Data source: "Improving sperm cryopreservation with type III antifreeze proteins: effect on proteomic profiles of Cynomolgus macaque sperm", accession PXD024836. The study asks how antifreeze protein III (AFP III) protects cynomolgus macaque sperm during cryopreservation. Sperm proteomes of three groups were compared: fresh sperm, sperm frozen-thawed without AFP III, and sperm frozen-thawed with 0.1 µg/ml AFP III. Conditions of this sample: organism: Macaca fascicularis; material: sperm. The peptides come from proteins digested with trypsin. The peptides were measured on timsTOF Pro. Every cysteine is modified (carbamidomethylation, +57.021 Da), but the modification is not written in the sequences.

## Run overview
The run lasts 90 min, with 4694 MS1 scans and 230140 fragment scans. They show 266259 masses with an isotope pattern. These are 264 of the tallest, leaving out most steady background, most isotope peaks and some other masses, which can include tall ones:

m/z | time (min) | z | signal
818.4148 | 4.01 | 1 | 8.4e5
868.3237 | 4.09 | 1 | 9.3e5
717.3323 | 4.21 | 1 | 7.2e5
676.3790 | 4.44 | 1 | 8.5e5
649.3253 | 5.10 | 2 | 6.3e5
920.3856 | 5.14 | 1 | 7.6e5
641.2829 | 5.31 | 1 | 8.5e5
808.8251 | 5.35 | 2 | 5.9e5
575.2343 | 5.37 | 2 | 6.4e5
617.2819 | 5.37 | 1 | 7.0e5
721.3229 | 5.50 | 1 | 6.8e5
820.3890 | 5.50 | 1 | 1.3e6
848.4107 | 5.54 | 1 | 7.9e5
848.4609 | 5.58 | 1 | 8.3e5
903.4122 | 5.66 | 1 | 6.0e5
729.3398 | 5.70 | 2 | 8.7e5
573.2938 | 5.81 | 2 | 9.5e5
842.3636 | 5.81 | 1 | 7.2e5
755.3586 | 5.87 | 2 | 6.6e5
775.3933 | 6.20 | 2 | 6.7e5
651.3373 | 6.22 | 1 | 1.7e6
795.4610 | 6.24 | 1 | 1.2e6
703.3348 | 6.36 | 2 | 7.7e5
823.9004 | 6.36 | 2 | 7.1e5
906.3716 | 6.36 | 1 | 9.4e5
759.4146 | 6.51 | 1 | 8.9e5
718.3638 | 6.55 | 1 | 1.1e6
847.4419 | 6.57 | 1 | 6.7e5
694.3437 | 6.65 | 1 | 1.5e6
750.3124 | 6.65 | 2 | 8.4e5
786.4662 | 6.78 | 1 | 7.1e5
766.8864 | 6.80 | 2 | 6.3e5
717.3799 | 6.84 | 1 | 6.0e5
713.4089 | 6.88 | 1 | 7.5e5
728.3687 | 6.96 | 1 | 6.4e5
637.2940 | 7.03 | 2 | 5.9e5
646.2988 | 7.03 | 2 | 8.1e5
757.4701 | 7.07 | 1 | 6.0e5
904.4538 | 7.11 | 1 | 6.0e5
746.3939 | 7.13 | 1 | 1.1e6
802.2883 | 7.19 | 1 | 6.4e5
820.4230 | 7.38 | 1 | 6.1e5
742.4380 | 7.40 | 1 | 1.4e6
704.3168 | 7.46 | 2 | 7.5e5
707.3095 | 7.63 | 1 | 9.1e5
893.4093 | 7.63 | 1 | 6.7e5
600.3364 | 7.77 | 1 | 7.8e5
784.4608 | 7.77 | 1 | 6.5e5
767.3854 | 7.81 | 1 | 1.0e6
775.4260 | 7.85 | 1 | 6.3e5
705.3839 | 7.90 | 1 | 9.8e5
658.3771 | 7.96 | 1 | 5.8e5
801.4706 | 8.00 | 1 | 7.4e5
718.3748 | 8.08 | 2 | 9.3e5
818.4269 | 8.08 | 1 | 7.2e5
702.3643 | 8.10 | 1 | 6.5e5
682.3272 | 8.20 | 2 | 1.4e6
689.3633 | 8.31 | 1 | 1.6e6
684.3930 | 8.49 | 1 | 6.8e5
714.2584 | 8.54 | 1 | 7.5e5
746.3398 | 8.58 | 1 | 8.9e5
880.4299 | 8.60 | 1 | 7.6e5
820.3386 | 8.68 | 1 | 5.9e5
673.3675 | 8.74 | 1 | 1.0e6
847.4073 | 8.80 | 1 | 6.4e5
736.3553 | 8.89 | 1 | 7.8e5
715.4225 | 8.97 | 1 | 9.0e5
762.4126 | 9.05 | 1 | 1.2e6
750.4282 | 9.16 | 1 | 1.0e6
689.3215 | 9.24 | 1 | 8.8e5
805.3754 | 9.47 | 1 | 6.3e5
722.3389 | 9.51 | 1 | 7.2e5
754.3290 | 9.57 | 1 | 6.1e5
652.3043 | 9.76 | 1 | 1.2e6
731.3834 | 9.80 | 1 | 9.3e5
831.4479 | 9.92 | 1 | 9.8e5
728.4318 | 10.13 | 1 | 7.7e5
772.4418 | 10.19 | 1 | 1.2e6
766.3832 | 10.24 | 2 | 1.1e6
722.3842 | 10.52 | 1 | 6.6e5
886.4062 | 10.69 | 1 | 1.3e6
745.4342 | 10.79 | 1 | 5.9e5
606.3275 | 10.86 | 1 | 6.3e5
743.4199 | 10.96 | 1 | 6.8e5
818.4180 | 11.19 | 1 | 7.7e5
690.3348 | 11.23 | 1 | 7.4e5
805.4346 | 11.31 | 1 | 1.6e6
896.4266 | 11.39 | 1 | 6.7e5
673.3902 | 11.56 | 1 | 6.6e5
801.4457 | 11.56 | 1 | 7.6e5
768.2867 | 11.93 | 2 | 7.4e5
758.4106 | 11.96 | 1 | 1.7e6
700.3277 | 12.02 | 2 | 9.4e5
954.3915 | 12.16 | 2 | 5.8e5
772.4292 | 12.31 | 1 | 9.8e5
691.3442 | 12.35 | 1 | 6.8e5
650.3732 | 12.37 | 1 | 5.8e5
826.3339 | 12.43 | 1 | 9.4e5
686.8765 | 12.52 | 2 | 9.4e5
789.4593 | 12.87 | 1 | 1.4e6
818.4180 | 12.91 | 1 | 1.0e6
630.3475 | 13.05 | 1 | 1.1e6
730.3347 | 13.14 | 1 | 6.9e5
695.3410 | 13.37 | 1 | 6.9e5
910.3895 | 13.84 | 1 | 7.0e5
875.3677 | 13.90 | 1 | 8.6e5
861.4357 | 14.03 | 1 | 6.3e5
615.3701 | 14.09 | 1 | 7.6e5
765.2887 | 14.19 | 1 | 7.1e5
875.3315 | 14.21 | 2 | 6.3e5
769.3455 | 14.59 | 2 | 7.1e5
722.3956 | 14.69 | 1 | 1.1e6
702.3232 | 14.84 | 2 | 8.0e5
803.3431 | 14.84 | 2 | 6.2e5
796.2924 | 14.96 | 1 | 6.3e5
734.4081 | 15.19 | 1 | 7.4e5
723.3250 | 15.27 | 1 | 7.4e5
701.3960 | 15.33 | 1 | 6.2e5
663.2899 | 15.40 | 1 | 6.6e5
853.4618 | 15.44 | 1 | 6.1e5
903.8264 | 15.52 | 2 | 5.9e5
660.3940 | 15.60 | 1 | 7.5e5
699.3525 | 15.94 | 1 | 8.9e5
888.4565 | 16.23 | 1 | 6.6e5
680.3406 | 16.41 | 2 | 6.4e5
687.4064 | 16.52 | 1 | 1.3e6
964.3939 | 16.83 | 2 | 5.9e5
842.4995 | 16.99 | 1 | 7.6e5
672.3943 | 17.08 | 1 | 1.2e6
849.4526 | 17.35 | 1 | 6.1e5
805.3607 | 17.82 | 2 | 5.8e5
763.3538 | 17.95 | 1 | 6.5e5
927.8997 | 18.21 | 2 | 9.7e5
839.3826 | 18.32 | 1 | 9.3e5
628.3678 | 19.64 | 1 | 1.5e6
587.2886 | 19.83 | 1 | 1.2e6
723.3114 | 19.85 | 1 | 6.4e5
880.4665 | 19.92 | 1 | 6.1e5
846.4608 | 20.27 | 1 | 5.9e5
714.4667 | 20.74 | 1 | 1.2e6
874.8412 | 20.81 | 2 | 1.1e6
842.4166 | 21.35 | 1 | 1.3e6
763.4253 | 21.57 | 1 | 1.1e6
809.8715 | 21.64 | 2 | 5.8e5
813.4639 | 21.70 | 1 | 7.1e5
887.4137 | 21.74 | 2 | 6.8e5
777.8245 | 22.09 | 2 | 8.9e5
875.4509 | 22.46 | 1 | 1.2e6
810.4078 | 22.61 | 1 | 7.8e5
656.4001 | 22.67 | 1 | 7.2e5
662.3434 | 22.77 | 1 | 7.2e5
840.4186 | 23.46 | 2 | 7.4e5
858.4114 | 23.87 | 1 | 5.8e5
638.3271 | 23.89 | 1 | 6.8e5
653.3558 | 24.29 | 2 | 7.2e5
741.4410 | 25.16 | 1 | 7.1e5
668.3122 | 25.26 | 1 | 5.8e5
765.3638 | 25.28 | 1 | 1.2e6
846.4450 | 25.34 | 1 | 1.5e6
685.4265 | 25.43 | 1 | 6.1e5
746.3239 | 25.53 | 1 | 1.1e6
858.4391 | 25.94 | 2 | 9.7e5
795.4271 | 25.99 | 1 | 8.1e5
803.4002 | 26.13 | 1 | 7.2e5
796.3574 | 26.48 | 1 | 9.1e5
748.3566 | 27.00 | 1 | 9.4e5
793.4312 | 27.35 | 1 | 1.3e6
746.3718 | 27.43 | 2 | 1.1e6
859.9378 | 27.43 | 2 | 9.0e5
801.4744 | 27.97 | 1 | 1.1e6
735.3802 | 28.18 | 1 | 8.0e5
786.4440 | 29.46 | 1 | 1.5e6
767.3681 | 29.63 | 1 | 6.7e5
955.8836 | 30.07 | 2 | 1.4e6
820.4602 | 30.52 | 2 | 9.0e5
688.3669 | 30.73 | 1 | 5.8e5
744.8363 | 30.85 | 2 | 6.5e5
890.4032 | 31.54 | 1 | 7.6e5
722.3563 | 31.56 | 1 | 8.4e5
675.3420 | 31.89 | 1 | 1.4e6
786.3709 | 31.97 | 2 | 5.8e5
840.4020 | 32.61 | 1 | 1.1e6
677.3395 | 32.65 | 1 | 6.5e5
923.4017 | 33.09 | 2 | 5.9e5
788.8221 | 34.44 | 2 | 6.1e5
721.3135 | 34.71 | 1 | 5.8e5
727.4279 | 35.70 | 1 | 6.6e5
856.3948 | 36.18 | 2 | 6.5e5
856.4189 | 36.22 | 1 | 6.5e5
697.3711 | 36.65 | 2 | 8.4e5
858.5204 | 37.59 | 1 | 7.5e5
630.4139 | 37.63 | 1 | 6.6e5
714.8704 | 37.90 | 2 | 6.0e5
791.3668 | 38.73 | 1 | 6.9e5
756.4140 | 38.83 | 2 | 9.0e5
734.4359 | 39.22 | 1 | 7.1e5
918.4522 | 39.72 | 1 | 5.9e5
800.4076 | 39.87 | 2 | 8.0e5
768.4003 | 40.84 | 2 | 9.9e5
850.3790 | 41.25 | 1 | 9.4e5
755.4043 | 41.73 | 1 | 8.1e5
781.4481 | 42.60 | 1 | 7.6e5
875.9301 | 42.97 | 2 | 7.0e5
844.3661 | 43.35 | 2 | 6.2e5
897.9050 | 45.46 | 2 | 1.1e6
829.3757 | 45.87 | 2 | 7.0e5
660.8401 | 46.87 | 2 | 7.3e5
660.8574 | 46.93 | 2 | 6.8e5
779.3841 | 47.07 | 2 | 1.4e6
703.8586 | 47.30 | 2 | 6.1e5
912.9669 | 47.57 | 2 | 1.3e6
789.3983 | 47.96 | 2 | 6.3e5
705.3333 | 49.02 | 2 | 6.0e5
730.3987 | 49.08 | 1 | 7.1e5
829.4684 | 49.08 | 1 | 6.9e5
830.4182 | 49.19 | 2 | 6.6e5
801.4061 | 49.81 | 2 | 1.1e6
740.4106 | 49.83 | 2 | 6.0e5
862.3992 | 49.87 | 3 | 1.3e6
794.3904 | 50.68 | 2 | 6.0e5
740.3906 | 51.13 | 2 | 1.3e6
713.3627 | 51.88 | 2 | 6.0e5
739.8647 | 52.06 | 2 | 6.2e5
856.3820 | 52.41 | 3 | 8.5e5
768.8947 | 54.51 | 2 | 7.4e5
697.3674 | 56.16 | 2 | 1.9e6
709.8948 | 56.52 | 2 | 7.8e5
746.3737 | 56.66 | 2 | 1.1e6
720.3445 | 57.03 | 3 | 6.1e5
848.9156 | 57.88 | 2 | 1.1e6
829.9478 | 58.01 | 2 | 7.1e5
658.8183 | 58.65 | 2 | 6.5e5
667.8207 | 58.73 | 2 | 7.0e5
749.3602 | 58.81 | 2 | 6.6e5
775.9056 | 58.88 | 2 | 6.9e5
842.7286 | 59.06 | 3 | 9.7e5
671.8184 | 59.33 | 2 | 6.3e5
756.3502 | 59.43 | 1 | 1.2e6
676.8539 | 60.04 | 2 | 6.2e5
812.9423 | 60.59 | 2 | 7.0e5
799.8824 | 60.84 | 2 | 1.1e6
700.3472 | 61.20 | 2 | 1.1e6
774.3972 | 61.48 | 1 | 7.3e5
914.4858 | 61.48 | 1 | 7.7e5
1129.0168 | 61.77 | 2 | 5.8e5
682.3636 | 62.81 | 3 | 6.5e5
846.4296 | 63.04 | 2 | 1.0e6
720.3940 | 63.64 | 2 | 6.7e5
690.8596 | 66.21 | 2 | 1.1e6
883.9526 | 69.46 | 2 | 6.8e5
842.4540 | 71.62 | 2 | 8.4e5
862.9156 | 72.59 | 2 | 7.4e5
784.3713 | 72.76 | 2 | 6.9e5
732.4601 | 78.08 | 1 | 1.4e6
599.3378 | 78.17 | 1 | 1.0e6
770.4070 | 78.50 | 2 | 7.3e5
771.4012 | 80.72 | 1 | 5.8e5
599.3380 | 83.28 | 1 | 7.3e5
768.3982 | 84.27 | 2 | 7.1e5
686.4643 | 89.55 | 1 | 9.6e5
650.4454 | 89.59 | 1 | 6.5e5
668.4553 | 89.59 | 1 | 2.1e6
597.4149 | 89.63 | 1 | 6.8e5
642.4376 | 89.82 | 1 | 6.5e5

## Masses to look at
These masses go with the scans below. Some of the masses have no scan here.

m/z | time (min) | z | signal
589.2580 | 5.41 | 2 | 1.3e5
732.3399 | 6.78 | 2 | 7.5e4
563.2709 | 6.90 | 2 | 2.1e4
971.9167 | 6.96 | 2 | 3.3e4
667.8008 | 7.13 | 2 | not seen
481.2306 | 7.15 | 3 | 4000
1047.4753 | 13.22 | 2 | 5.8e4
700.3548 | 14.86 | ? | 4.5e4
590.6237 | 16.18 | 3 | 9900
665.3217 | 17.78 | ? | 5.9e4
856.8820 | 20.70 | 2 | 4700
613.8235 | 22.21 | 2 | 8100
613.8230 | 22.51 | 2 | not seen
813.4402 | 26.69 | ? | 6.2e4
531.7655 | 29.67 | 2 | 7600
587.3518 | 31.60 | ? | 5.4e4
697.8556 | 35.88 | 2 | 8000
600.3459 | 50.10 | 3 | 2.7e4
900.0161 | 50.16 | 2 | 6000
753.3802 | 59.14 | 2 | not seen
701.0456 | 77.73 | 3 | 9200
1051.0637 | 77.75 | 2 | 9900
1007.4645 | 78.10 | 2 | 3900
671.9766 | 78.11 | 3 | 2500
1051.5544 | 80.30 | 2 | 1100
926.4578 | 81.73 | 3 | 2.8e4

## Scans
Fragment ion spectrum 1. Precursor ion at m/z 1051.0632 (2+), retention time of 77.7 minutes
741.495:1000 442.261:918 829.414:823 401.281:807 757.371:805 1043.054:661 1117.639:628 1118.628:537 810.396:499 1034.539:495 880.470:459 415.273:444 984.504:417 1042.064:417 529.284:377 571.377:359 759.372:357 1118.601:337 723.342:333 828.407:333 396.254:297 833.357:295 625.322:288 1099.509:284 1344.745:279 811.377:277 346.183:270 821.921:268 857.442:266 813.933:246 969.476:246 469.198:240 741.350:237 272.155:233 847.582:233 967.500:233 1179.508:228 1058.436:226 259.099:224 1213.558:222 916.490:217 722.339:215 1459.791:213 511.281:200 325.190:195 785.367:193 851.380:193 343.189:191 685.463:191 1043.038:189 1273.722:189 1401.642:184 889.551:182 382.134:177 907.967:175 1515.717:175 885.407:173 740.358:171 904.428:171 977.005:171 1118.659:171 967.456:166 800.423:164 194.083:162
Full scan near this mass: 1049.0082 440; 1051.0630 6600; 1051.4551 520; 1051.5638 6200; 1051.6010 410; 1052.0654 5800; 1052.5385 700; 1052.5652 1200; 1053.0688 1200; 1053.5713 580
Labelled peaks:
b3 272.155
b4-H2O 325.190
b4 343.189
y3 401.281
b5 442.261
b6-H2O 511.281
b6 529.284
y5 571.377
b7-H2O 625.322
b8-NH3 740.358
y7 741.495
b8 757.371
b9-H2O 810.396
b9-NH3 811.377
y16-NH3^2 821.921
b9 828.407
b11-NH3 967.500
b11 984.504
parent-H2O^2 1042.064
b12 1099.509
y10 1117.639
b13 1213.558
y12 1273.722
y13 1344.745
Candidate: GLTAVSNNAGVDNFGLGLLLR
Chance of being right: 0.90
Also possible: none

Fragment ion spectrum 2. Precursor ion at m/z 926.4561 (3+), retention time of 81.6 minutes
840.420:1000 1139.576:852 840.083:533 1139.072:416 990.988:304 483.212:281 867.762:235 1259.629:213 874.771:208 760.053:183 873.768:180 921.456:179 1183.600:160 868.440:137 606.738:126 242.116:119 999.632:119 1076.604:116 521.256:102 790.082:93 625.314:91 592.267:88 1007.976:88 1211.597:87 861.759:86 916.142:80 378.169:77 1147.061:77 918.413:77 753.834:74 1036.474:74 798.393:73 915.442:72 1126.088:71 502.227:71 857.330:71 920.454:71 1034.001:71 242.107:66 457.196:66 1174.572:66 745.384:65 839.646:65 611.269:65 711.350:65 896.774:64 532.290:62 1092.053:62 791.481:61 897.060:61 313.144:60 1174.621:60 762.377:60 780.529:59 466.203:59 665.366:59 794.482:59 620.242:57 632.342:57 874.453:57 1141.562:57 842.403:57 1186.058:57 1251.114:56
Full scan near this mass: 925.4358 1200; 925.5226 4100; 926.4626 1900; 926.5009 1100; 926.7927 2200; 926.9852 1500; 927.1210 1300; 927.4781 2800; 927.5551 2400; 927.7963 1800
Labelled peaks:
b3-H2O 242.116
b6-H2O 483.212
y5 632.342
b8 711.350
y12^2 745.384
b9 798.393
y22^3 840.083
y22^3+i 840.420
y23^3 873.768
parent-H2O^3 920.454
b19-H2O^2 1007.976
y17^2 1034.001
y9 1076.604
y19^2 1139.072
y19^2+i 1139.576
y22-NH3^2 1251.114
y22^2 1259.629
Candidate: ASTPGSPLSPTEYEHFFALLTPTWK
Chance of being right: 0.90
Also possible: none

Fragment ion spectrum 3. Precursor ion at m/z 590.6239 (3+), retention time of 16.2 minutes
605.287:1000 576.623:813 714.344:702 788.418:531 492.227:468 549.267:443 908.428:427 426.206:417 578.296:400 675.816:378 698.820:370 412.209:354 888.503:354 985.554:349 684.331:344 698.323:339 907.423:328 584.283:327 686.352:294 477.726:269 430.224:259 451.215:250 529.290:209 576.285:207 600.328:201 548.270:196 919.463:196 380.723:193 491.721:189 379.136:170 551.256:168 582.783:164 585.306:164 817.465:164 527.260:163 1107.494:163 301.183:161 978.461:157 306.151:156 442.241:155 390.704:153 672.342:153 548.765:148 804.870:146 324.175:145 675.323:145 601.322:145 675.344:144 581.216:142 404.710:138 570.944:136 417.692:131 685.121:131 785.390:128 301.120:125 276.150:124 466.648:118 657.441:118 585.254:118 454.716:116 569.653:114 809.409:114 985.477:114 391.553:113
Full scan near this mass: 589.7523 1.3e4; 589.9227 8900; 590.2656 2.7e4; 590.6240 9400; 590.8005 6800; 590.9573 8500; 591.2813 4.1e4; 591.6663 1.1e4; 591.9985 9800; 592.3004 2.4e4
Labelled peaks:
y2 276.150
b6-NH3^2 417.692
b6^2 426.206
b7^2 491.721
b8^2 548.270
y9-H2O^2 584.283
b4 585.306
b9^2 605.287
y5 675.344
a5 686.352
b10^2 698.323
b10^2+i 698.820
b5 714.344
y6 788.418
y7 919.463
Candidate: RK[+43.0058]EQEHMINWVEK
Chance of being right: 0.85
Also possible: none

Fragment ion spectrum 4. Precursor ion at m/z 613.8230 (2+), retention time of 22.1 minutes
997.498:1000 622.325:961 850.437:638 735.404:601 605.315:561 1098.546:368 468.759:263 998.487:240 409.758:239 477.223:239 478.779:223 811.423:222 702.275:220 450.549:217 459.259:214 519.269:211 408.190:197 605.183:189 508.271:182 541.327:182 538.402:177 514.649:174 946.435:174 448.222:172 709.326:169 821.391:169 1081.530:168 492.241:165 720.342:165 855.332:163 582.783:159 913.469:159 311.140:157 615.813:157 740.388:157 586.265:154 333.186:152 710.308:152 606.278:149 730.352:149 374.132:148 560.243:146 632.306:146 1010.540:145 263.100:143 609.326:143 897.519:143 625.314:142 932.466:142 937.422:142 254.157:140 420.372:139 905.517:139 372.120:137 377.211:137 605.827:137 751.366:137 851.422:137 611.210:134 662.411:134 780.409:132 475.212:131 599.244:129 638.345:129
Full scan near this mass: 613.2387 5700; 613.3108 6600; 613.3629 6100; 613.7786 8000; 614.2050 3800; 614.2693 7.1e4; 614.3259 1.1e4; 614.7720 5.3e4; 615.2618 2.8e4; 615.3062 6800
Labelled peaks:
b3 377.211
y4 459.259
b4-NH3 475.212
b4 492.241
parent-NH3^2 605.315
y5 622.325
y6 735.404
b6-NH3 751.366
y7 850.437
y8 997.498
y9-NH3 1081.530
y9 1098.546
Candidate: KTFDLYANVR
Chance of being right: 0.99
Also possible: none

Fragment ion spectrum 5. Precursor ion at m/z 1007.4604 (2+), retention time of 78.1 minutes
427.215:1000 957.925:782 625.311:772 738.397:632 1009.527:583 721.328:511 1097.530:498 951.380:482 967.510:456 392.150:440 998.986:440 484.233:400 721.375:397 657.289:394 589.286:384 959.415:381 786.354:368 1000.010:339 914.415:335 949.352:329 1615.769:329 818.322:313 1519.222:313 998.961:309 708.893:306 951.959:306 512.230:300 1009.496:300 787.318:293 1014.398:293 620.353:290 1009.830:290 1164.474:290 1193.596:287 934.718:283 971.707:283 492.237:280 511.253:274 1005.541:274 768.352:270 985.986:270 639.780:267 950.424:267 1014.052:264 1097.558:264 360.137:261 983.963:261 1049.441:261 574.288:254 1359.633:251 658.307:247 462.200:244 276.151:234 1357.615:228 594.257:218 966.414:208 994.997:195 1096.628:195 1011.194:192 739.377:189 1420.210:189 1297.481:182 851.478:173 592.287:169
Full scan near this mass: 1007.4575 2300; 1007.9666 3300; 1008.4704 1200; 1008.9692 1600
Labelled peaks:
y2 276.151
internal-TEE 360.137
b4 427.215
y5 625.311
y6-NH3 721.375
y6 738.397
b7-H2O 768.352
b7 786.354
y7 851.478
y16^2 957.925
parent-NH3^2 998.961
y9 1097.558
y11 1357.615
Candidate: VPETTEEMMDLISYVEK
Chance of being right: 0.99
Also possible: none

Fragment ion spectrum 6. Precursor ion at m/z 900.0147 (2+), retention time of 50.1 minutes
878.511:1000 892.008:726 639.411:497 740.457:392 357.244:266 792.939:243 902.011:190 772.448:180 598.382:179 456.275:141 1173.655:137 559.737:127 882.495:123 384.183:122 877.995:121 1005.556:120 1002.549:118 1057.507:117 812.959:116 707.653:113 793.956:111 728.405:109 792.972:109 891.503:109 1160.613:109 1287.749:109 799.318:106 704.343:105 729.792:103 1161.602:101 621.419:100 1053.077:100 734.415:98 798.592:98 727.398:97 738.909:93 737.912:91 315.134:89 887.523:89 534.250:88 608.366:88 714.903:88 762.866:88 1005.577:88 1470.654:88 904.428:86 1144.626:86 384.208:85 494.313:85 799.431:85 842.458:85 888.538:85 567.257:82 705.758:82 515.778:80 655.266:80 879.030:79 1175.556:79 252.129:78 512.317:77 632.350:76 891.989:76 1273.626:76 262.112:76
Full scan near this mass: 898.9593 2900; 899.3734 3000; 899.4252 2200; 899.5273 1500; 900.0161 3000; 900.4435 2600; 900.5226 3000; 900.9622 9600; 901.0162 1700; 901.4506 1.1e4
Labelled peaks:
y3 357.244
b4 456.275
b6-H2O 608.366
y6 639.411
y13-H2O^2 727.398
y7 740.457
y8 887.523
parent-NH3^2 891.503
y9 1002.549
b10 1160.613
y10 1173.655
Candidate: LTIQGLK[+43.0058]DFTPGKPLK
Chance of being right: 0.90
Also possible: none

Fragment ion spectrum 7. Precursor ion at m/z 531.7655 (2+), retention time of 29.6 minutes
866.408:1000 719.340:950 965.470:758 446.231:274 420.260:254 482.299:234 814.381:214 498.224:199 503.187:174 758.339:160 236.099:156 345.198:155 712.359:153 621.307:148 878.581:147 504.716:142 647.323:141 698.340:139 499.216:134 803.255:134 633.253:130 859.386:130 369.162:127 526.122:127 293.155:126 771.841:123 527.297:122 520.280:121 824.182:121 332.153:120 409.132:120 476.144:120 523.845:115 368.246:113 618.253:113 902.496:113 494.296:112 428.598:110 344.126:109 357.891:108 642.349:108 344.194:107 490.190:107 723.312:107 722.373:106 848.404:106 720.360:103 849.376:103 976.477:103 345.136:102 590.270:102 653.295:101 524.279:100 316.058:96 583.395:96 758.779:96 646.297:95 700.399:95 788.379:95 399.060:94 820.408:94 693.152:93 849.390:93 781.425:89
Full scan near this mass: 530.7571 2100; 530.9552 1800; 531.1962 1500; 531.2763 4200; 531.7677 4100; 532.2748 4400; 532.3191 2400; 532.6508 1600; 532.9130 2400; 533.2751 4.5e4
Labelled peaks:
y3-NH3 332.153
b3 344.194
y4 446.231
y6 719.340
y7-H2O 848.404
y7-NH3 849.376
y7 866.408
y8 965.470
Candidate: PVFWSPSSR
Chance of being right: 0.98
Also possible: none

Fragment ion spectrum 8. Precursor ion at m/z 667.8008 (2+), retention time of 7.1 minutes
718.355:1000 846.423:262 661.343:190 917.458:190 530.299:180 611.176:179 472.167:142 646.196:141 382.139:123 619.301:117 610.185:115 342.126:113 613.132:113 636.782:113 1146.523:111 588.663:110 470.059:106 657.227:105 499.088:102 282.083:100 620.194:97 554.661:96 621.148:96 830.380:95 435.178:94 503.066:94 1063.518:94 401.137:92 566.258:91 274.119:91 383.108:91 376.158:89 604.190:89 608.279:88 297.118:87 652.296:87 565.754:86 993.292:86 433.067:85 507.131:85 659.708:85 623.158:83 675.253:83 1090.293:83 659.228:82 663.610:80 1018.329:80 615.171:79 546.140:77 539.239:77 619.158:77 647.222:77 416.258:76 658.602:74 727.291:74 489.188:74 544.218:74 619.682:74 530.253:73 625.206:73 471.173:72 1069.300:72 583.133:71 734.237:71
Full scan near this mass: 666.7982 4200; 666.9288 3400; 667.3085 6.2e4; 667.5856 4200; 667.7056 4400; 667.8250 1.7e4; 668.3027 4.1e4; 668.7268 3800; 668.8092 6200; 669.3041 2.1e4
Labelled peaks:
y4 416.258
b6-H2O 471.173
b6 489.188
y5 530.299
y13-H2O^2 608.279
y6 661.343
y7 718.355
y8 846.423
y9 917.458
y12 1146.523
Candidate: TSGGDAQGMNAAVR
Chance of being right: 0.99
Also possible: none

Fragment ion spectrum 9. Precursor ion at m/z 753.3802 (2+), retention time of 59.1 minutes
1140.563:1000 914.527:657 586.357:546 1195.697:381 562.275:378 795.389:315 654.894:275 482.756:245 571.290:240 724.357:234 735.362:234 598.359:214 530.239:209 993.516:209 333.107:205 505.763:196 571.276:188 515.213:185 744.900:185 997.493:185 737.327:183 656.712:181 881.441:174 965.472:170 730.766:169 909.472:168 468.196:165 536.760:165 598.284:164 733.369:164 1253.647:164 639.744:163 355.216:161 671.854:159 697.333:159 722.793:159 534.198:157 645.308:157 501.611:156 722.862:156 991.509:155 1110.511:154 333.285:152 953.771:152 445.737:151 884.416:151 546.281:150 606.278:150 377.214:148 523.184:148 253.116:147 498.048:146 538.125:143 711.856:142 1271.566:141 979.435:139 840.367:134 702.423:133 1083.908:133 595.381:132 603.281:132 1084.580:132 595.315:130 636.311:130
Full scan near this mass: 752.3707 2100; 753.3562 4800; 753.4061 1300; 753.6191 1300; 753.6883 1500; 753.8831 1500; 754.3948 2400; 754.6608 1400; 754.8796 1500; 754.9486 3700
Labelled peaks:
y2 253.116
b9-H2O^2 445.737
b11-NH3^2 562.275
y5 598.284
b7 724.357
b8 795.389
b10-H2O 991.509
b11 1140.563
b12 1253.647
Candidate: KQPPSDAALTMLSF
Chance of being right: 0.70
Also possible: none

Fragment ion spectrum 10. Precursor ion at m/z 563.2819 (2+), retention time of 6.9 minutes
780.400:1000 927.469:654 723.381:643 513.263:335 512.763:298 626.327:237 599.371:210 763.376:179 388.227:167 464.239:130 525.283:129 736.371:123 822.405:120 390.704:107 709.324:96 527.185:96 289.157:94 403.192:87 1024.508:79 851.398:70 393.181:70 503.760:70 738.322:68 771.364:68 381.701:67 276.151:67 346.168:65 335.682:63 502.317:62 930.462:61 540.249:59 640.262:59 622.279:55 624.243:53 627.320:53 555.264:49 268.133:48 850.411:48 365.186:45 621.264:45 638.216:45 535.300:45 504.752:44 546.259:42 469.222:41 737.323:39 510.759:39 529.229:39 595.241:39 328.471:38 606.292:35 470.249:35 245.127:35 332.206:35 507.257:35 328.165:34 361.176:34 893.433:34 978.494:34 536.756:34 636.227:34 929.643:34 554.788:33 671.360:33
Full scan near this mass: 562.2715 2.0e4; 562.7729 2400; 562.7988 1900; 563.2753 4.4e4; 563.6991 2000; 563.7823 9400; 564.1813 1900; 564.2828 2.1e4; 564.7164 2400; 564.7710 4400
Labelled peaks:
internal-PF 245.127
y2 289.157
b3-H2O 328.165
b3 346.168
y7-H2O^2 381.701
y3 388.227
y7^2 390.704
internal-GPTH 393.181
b4 403.192
y8^2 464.239
y9-H2O^2 503.760
y9^2 512.763
y9^2+i 513.263
y4 525.283
y5 626.327
y6 723.381
y7-NH3 763.376
y7 780.400
y8 927.469
Candidate: TPFGPTHVNR
Chance of being right: 0.90
Also possible: none

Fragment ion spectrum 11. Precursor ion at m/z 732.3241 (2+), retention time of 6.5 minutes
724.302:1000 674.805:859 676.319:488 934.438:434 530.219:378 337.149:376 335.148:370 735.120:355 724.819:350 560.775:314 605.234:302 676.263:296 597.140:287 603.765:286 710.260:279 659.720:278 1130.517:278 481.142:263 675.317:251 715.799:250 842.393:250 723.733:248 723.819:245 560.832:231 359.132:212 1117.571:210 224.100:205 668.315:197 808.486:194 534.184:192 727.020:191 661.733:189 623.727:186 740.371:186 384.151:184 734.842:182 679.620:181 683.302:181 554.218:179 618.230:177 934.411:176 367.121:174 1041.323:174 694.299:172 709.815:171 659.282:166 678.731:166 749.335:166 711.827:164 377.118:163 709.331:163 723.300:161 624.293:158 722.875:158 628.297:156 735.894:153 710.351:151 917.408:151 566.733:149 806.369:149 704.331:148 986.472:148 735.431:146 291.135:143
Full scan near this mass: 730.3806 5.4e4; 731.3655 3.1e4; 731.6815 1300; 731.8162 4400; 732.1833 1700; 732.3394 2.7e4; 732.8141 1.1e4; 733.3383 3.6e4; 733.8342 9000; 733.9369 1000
Labelled peaks:
y2 335.148
b3-NH3 384.151
b4 530.219
y4-NH3 534.184
y5-NH3 605.234
y11^2 674.805
y6-NH3 676.263
parent-NH3^2 723.819
y7 806.369
b7 842.393
y8-NH3 917.408
y8 934.438
Candidate: DREEQLAASECR
Chance of being right: 0.90
Also possible: none

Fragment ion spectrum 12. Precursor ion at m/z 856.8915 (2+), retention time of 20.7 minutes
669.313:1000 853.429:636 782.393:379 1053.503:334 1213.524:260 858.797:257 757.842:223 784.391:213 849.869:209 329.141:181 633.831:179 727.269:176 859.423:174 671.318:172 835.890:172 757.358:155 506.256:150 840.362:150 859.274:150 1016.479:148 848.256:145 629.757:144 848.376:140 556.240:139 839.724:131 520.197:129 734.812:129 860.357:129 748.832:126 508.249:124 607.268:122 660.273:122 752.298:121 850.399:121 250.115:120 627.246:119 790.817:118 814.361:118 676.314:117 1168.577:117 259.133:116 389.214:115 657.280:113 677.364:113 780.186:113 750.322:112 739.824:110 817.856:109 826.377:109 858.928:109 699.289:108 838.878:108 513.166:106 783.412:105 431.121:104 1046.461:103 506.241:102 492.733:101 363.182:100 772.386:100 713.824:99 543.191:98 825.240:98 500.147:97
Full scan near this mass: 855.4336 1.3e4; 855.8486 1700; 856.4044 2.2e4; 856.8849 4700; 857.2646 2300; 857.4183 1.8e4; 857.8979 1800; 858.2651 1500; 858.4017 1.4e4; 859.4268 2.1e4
Labelled peaks:
y2-NH3 259.133
b3 329.141
y4 506.256
y10^2 607.268
b5 660.273
y5 669.313
y6 782.393
parent-NH3^2 848.376
y7 853.429
b7 860.357
y9 1053.503
y10 1213.524
Candidate: AEQK[+43.0058]CAEALYTETR
Chance of being right: 0.80
Also possible: [+43.0058]-AEQKCAEALYTETR [0.10]
The site of the modification is ambiguous.

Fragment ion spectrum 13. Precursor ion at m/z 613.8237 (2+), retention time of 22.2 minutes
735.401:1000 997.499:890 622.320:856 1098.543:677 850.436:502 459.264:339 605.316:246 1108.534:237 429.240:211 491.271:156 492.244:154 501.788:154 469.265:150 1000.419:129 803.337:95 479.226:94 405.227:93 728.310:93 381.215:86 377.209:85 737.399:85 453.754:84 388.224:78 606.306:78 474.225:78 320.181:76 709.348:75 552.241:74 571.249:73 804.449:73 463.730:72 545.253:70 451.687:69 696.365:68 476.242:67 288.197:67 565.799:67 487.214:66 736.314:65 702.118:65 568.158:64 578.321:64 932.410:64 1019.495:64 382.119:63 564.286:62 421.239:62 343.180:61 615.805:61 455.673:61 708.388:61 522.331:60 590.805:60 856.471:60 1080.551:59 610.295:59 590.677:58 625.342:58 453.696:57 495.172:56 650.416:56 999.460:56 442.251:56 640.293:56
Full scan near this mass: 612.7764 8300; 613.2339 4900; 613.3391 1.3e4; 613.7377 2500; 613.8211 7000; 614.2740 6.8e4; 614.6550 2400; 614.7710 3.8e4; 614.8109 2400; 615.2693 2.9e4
The same precursor as scan 4 and at about the same time. Shared peaks include scan 4's b3, b4, y4, y5, y6, y7, y8 and y9.
Labelled peaks:
b3 377.209
y3 388.224
y4 459.264
b4-H2O 474.225
b4 492.244
parent-NH3^2 605.316
y5 622.320
y6 735.401
y7 850.436
y8 997.499
y9-H2O 1080.551
y9 1098.543
Candidate: KTFDLYANVR
Chance of being right: 0.99
Also possible: none

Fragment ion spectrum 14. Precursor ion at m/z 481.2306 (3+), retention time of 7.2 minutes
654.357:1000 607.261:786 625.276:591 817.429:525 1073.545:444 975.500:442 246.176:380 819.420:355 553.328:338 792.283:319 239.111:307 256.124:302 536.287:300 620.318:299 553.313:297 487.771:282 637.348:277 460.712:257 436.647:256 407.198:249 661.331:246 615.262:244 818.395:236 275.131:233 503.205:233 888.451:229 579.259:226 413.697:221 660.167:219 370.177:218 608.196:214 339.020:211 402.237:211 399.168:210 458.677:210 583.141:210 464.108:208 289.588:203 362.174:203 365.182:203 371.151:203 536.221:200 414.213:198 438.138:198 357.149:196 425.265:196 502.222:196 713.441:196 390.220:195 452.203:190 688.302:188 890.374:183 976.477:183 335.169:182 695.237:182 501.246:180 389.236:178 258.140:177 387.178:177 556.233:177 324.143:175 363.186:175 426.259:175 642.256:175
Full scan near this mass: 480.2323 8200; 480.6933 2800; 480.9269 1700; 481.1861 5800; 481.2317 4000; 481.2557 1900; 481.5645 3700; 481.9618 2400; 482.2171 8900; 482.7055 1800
Labelled peaks:
b2 239.111
y3 425.265
b5-H2O 536.221
y4-NH3 536.287
y4 553.313
b6-H2O 607.261
b6 625.276
y5-NH3 637.348
y5 654.357
y6 817.429
y8 975.500
Candidate: HTMPSAYTQHLR
Chance of being right: 0.99
Also possible: none

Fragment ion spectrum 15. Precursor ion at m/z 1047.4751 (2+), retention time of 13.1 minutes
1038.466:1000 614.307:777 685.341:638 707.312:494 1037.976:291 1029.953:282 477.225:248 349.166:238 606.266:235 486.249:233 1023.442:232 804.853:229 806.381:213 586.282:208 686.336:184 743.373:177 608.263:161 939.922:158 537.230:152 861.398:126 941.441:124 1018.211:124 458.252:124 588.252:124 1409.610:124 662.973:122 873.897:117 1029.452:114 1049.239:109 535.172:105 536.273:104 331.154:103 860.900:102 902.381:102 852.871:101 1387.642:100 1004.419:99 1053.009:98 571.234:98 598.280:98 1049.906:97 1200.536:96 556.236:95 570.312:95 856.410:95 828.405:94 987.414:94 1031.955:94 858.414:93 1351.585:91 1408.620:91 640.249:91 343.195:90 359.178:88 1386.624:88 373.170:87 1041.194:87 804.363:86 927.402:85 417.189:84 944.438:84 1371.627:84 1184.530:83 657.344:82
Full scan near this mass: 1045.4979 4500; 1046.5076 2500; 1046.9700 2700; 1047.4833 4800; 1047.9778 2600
Labelled peaks: nothing assigned
Candidate: no reliable match

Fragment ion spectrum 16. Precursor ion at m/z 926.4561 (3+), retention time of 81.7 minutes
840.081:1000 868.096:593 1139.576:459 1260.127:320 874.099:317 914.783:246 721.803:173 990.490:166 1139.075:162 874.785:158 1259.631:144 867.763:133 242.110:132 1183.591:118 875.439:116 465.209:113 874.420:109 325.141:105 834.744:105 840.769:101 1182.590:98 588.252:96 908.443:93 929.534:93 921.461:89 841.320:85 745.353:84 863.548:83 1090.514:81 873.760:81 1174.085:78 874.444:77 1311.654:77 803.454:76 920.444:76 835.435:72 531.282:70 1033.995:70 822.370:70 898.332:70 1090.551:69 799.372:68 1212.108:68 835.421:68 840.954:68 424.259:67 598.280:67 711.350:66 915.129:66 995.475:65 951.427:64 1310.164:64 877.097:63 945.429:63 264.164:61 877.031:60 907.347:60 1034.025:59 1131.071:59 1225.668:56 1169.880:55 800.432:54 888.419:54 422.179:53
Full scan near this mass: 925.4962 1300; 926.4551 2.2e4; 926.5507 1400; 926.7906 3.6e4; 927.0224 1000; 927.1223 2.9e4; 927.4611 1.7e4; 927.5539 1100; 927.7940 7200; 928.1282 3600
Same precursor as scan 2 and at about the same time. Shared peaks include scan 2's y17^2, y19^2 and y22^2.
Labelled peaks:
b3-H2O 242.110
y4 531.282
b7 598.280
parent-H2O^3 920.444
y8 929.534
b18-H2O^2 951.427
y16^2 990.490
y17^2 1033.995
y18^2 1090.551
y19^2 1139.075
y20-NH3^2 1174.085
y20^2 1182.590
y22^2 1259.631
y22^2+i 1260.127
y23^2 1310.164
Candidate: ASTPGSPLSPTEYEHFFALLTPTWK
Chance of being right: 0.90
Also possible: none

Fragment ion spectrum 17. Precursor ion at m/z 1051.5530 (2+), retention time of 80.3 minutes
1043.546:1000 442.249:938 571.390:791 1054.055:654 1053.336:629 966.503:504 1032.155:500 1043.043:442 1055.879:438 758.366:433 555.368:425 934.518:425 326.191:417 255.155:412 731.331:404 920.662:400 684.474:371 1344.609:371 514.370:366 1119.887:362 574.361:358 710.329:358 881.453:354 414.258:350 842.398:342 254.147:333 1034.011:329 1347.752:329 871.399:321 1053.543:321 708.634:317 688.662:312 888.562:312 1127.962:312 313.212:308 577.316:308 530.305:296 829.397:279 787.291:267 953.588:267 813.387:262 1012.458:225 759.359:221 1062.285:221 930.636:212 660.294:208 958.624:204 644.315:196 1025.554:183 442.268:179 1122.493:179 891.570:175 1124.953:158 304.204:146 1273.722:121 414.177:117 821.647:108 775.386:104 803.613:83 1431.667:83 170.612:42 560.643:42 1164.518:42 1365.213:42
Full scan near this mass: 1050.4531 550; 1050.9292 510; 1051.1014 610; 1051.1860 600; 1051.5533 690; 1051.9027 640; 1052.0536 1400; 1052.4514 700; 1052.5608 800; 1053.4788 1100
Labelled peaks:
b3-H2O 254.147
b5 442.268
y4 514.370
y5 571.390
b7 644.315
y6 684.474
b8 758.366
b9 829.397
y8 888.562
y19^2 966.503
parent-NH3^2 1043.043
parent-NH3^2+i 1043.546
y12 1273.722
b14-NH3 1344.609
Candidate: GLTAVSN[+0.9840]NAGVDNFGLGLLLR
Chance of being right: 0.45
Also possible: GLTAVSNN[+0.9840]AGVDNFGLGLLLR [0.30]
The site of the modification is ambiguous.

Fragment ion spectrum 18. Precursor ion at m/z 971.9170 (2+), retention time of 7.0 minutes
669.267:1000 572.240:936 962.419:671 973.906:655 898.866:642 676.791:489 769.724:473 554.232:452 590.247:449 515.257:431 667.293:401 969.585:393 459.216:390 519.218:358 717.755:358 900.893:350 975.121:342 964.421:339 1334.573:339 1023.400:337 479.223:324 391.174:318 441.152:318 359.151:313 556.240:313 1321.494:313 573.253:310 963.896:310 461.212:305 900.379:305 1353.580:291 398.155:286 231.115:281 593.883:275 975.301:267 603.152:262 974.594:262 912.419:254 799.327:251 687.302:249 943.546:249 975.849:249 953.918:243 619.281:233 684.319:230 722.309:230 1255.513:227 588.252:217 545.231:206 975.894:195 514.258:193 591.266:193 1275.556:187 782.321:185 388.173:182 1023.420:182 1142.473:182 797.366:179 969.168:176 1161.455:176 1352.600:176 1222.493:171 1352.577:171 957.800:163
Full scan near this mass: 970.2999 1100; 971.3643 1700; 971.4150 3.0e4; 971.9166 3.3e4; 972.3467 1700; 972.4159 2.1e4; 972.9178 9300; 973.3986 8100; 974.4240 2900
Labelled peaks:
internal-DKD 359.151
y3 391.174
b5 459.216
y4 554.232
b6-H2O 572.240
b6 590.247
y10-H2O^2 619.281
y5 669.267
y11^2 676.791
b7 687.302
y6 797.366
y15^2 900.379
parent-H2O^2 962.419
y8-NH3 1023.420
y10 1255.513
y11-H2O 1334.573
y11 1352.600
Candidate: AASQTMPNTQDKDYEDK isolated at M+1
Chance of being right: 0.85
Also possible: none

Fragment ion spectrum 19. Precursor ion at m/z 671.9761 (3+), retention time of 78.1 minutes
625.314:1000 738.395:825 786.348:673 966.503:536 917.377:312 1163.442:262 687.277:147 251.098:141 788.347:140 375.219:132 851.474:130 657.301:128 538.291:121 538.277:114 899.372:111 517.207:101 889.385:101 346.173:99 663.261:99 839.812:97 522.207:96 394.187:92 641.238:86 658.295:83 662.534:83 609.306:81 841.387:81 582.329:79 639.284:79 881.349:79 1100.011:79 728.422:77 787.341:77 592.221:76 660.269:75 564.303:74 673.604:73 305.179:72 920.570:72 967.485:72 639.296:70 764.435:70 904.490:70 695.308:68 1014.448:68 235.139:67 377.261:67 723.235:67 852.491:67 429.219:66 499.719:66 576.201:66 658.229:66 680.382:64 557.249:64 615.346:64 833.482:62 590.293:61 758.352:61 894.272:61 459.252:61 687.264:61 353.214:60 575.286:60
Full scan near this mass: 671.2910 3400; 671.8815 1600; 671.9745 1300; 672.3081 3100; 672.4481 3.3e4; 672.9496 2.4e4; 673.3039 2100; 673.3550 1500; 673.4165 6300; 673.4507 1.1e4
The same neutral mass as scan 5, in a different charge state and at about the same time. The peaks in common include scan 5's b7, y5, y6 and y7.
Labelled peaks:
internal-SY 251.098
y3 375.219
y4 538.291
y5 625.314
b6-H2O 639.296
b6 657.301
internal-PETTEE 687.277
y6 738.395
a7 758.352
b7 786.348
y7-H2O 833.482
y7 851.474
a8 889.385
b8-H2O 899.372
b8 917.377
y8 966.503
b10 1163.442
Candidate: VPETTEEMMDLISYVEK
Chance of being right: 0.99
Also possible: none

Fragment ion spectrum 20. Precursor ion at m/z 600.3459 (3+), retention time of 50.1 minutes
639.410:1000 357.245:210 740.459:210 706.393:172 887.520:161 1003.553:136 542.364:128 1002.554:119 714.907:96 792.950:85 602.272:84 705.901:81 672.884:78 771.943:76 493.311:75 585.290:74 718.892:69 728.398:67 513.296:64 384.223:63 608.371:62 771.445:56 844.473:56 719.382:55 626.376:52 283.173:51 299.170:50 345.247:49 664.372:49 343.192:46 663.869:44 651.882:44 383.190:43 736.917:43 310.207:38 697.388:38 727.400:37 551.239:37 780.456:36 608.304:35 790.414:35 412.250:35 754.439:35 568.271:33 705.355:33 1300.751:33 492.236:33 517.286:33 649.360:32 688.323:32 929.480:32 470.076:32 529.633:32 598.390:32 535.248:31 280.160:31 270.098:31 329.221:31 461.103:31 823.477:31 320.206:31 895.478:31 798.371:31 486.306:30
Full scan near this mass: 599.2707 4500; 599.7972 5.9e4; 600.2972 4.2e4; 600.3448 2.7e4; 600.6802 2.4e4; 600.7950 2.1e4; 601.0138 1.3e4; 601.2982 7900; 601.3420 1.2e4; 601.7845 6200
Same neutral mass as scan 6, at another charge and at about the same time. The peaks in common include that scan's y3, y6, y7, y8 and y9.
Labelled peaks:
internal-PGK 283.173
internal-IQG 299.170
b3-H2O 310.207
y6^2 320.206
internal-TIQ 343.192
y3 357.245
internal-IQGL 412.250
internal-PGKPL 493.311
b5 513.296
internal-K[+43.0058]DFT 535.248
y5 542.364
a6 598.390
b6-H2O 608.371
b6 626.376
y6 639.410
y12-NH3^2 663.869
y12-NH3^2+i 664.372
y13-H2O^2 727.400
y7 740.459
b7-NH3 780.456
y14^2 792.950
y8 887.520
b8-NH3 895.478
y9 1002.554
y9+i 1003.553
Candidate: LTIQGLK[+43.0058]DFTPGKPLK
Chance of being right: 0.75
Also possible: [+43.0058]-LTIQGLKDFTPGKPLK [0.15]
The site of the modification is ambiguous.

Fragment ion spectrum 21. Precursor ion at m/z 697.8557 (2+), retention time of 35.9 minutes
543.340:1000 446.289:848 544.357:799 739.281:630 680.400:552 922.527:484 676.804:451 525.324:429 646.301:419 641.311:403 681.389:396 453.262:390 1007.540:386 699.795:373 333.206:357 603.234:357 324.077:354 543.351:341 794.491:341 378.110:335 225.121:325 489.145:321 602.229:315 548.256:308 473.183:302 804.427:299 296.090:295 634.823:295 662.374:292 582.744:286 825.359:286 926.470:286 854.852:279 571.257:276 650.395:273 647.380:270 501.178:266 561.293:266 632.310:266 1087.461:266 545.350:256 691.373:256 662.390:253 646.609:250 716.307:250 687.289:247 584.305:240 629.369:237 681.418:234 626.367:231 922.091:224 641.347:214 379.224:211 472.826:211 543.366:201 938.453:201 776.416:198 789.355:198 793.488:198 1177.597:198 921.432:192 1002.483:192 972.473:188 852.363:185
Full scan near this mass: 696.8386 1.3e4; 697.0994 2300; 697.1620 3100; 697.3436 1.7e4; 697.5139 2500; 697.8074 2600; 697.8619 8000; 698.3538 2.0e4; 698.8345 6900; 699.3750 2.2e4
Labelled peaks:
y3 333.206
y4 446.289
y8-NH3^2 453.262
b4 473.183
internal-DDEE 489.145
y5-H2O 525.324
y5 543.351
b5 602.229
y11-H2O^2 632.310
y11^2 641.311
y6-H2O 662.390
y6 680.400
y7 793.488
b7 852.363
y8 922.527
Candidate: LDDEEIHPLSVK
Chance of being right: 0.99
Also possible: none

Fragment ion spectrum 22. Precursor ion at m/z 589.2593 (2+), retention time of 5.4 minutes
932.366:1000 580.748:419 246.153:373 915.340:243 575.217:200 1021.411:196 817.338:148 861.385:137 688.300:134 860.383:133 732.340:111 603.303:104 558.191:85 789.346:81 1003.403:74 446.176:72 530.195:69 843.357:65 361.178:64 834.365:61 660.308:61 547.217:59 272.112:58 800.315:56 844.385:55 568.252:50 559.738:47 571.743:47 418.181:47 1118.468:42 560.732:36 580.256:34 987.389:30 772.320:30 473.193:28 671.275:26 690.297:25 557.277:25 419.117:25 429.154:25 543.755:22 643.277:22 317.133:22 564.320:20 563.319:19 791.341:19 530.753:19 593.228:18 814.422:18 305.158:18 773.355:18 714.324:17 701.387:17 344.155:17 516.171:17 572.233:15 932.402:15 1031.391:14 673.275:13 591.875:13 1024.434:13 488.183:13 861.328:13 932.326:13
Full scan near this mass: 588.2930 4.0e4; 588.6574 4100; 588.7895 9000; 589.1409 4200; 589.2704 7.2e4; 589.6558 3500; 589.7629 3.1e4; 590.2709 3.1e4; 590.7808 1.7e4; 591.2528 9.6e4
Labelled peaks:
y2 246.153
b2 317.133
y3-NH3 344.155
y3 361.178
a3 418.181
internal-CEE 419.117
b3-NH3 429.154
b3 446.176
y4-NH3 473.193
b4-NH3 558.191
b4 575.217
parent-H2O^2 580.256
parent-NH3^2 580.748
y5 603.303
a5 660.308
b5-NH3 671.275
b5 688.300
y6 732.340
a6 789.346
b6-NH3 800.315
b6 817.338
y7 861.385
b7-NH3 915.340
b7 932.366
b8 1003.403
y8 1021.411
Candidate: RCEELEDAR
Chance of being right: 0.99
Also possible: none

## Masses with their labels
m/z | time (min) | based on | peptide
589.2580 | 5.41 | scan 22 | RCEELEDAR
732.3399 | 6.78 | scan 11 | DREEQLAASECR
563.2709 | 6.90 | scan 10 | TPFGPTHVNR
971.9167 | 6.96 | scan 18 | AASQTMPNTQDKDYEDK isolated at M+1
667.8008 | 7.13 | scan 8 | TSGGDAQGMNAAVR
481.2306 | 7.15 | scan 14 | HTMPSAYTQHLR
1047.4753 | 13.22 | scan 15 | unassigned
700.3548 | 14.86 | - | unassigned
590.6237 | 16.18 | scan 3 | RK[+43.0058]EQEHMINWVEK
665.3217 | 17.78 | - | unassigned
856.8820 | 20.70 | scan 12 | AEQK[+43.0058]CAEALYTETR (site uncertain)
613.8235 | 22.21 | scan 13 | KTFDLYANVR
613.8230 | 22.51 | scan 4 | KTFDLYANVR
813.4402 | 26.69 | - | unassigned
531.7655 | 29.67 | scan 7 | PVFWSPSSR
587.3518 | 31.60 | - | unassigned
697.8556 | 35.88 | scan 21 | LDDEEIHPLSVK
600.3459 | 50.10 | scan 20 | LTIQGLK[+43.0058]DFTPGKPLK (site uncertain)
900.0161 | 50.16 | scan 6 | LTIQGLK[+43.0058]DFTPGKPLK
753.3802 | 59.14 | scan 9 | KQPPSDAALTMLSF (uncertain)
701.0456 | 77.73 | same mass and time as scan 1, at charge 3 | GLTAVSNNAGVDNFGLGLLLR
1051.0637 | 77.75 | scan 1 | GLTAVSNNAGVDNFGLGLLLR
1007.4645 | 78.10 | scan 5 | VPETTEEMMDLISYVEK
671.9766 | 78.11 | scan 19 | VPETTEEMMDLISYVEK
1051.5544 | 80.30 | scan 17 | GLTAVSN[+0.9840]NAGVDNFGLGLLLR (only a guess)
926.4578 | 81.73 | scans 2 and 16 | ASTPGSPLSPTEYEHFFALLTPTWK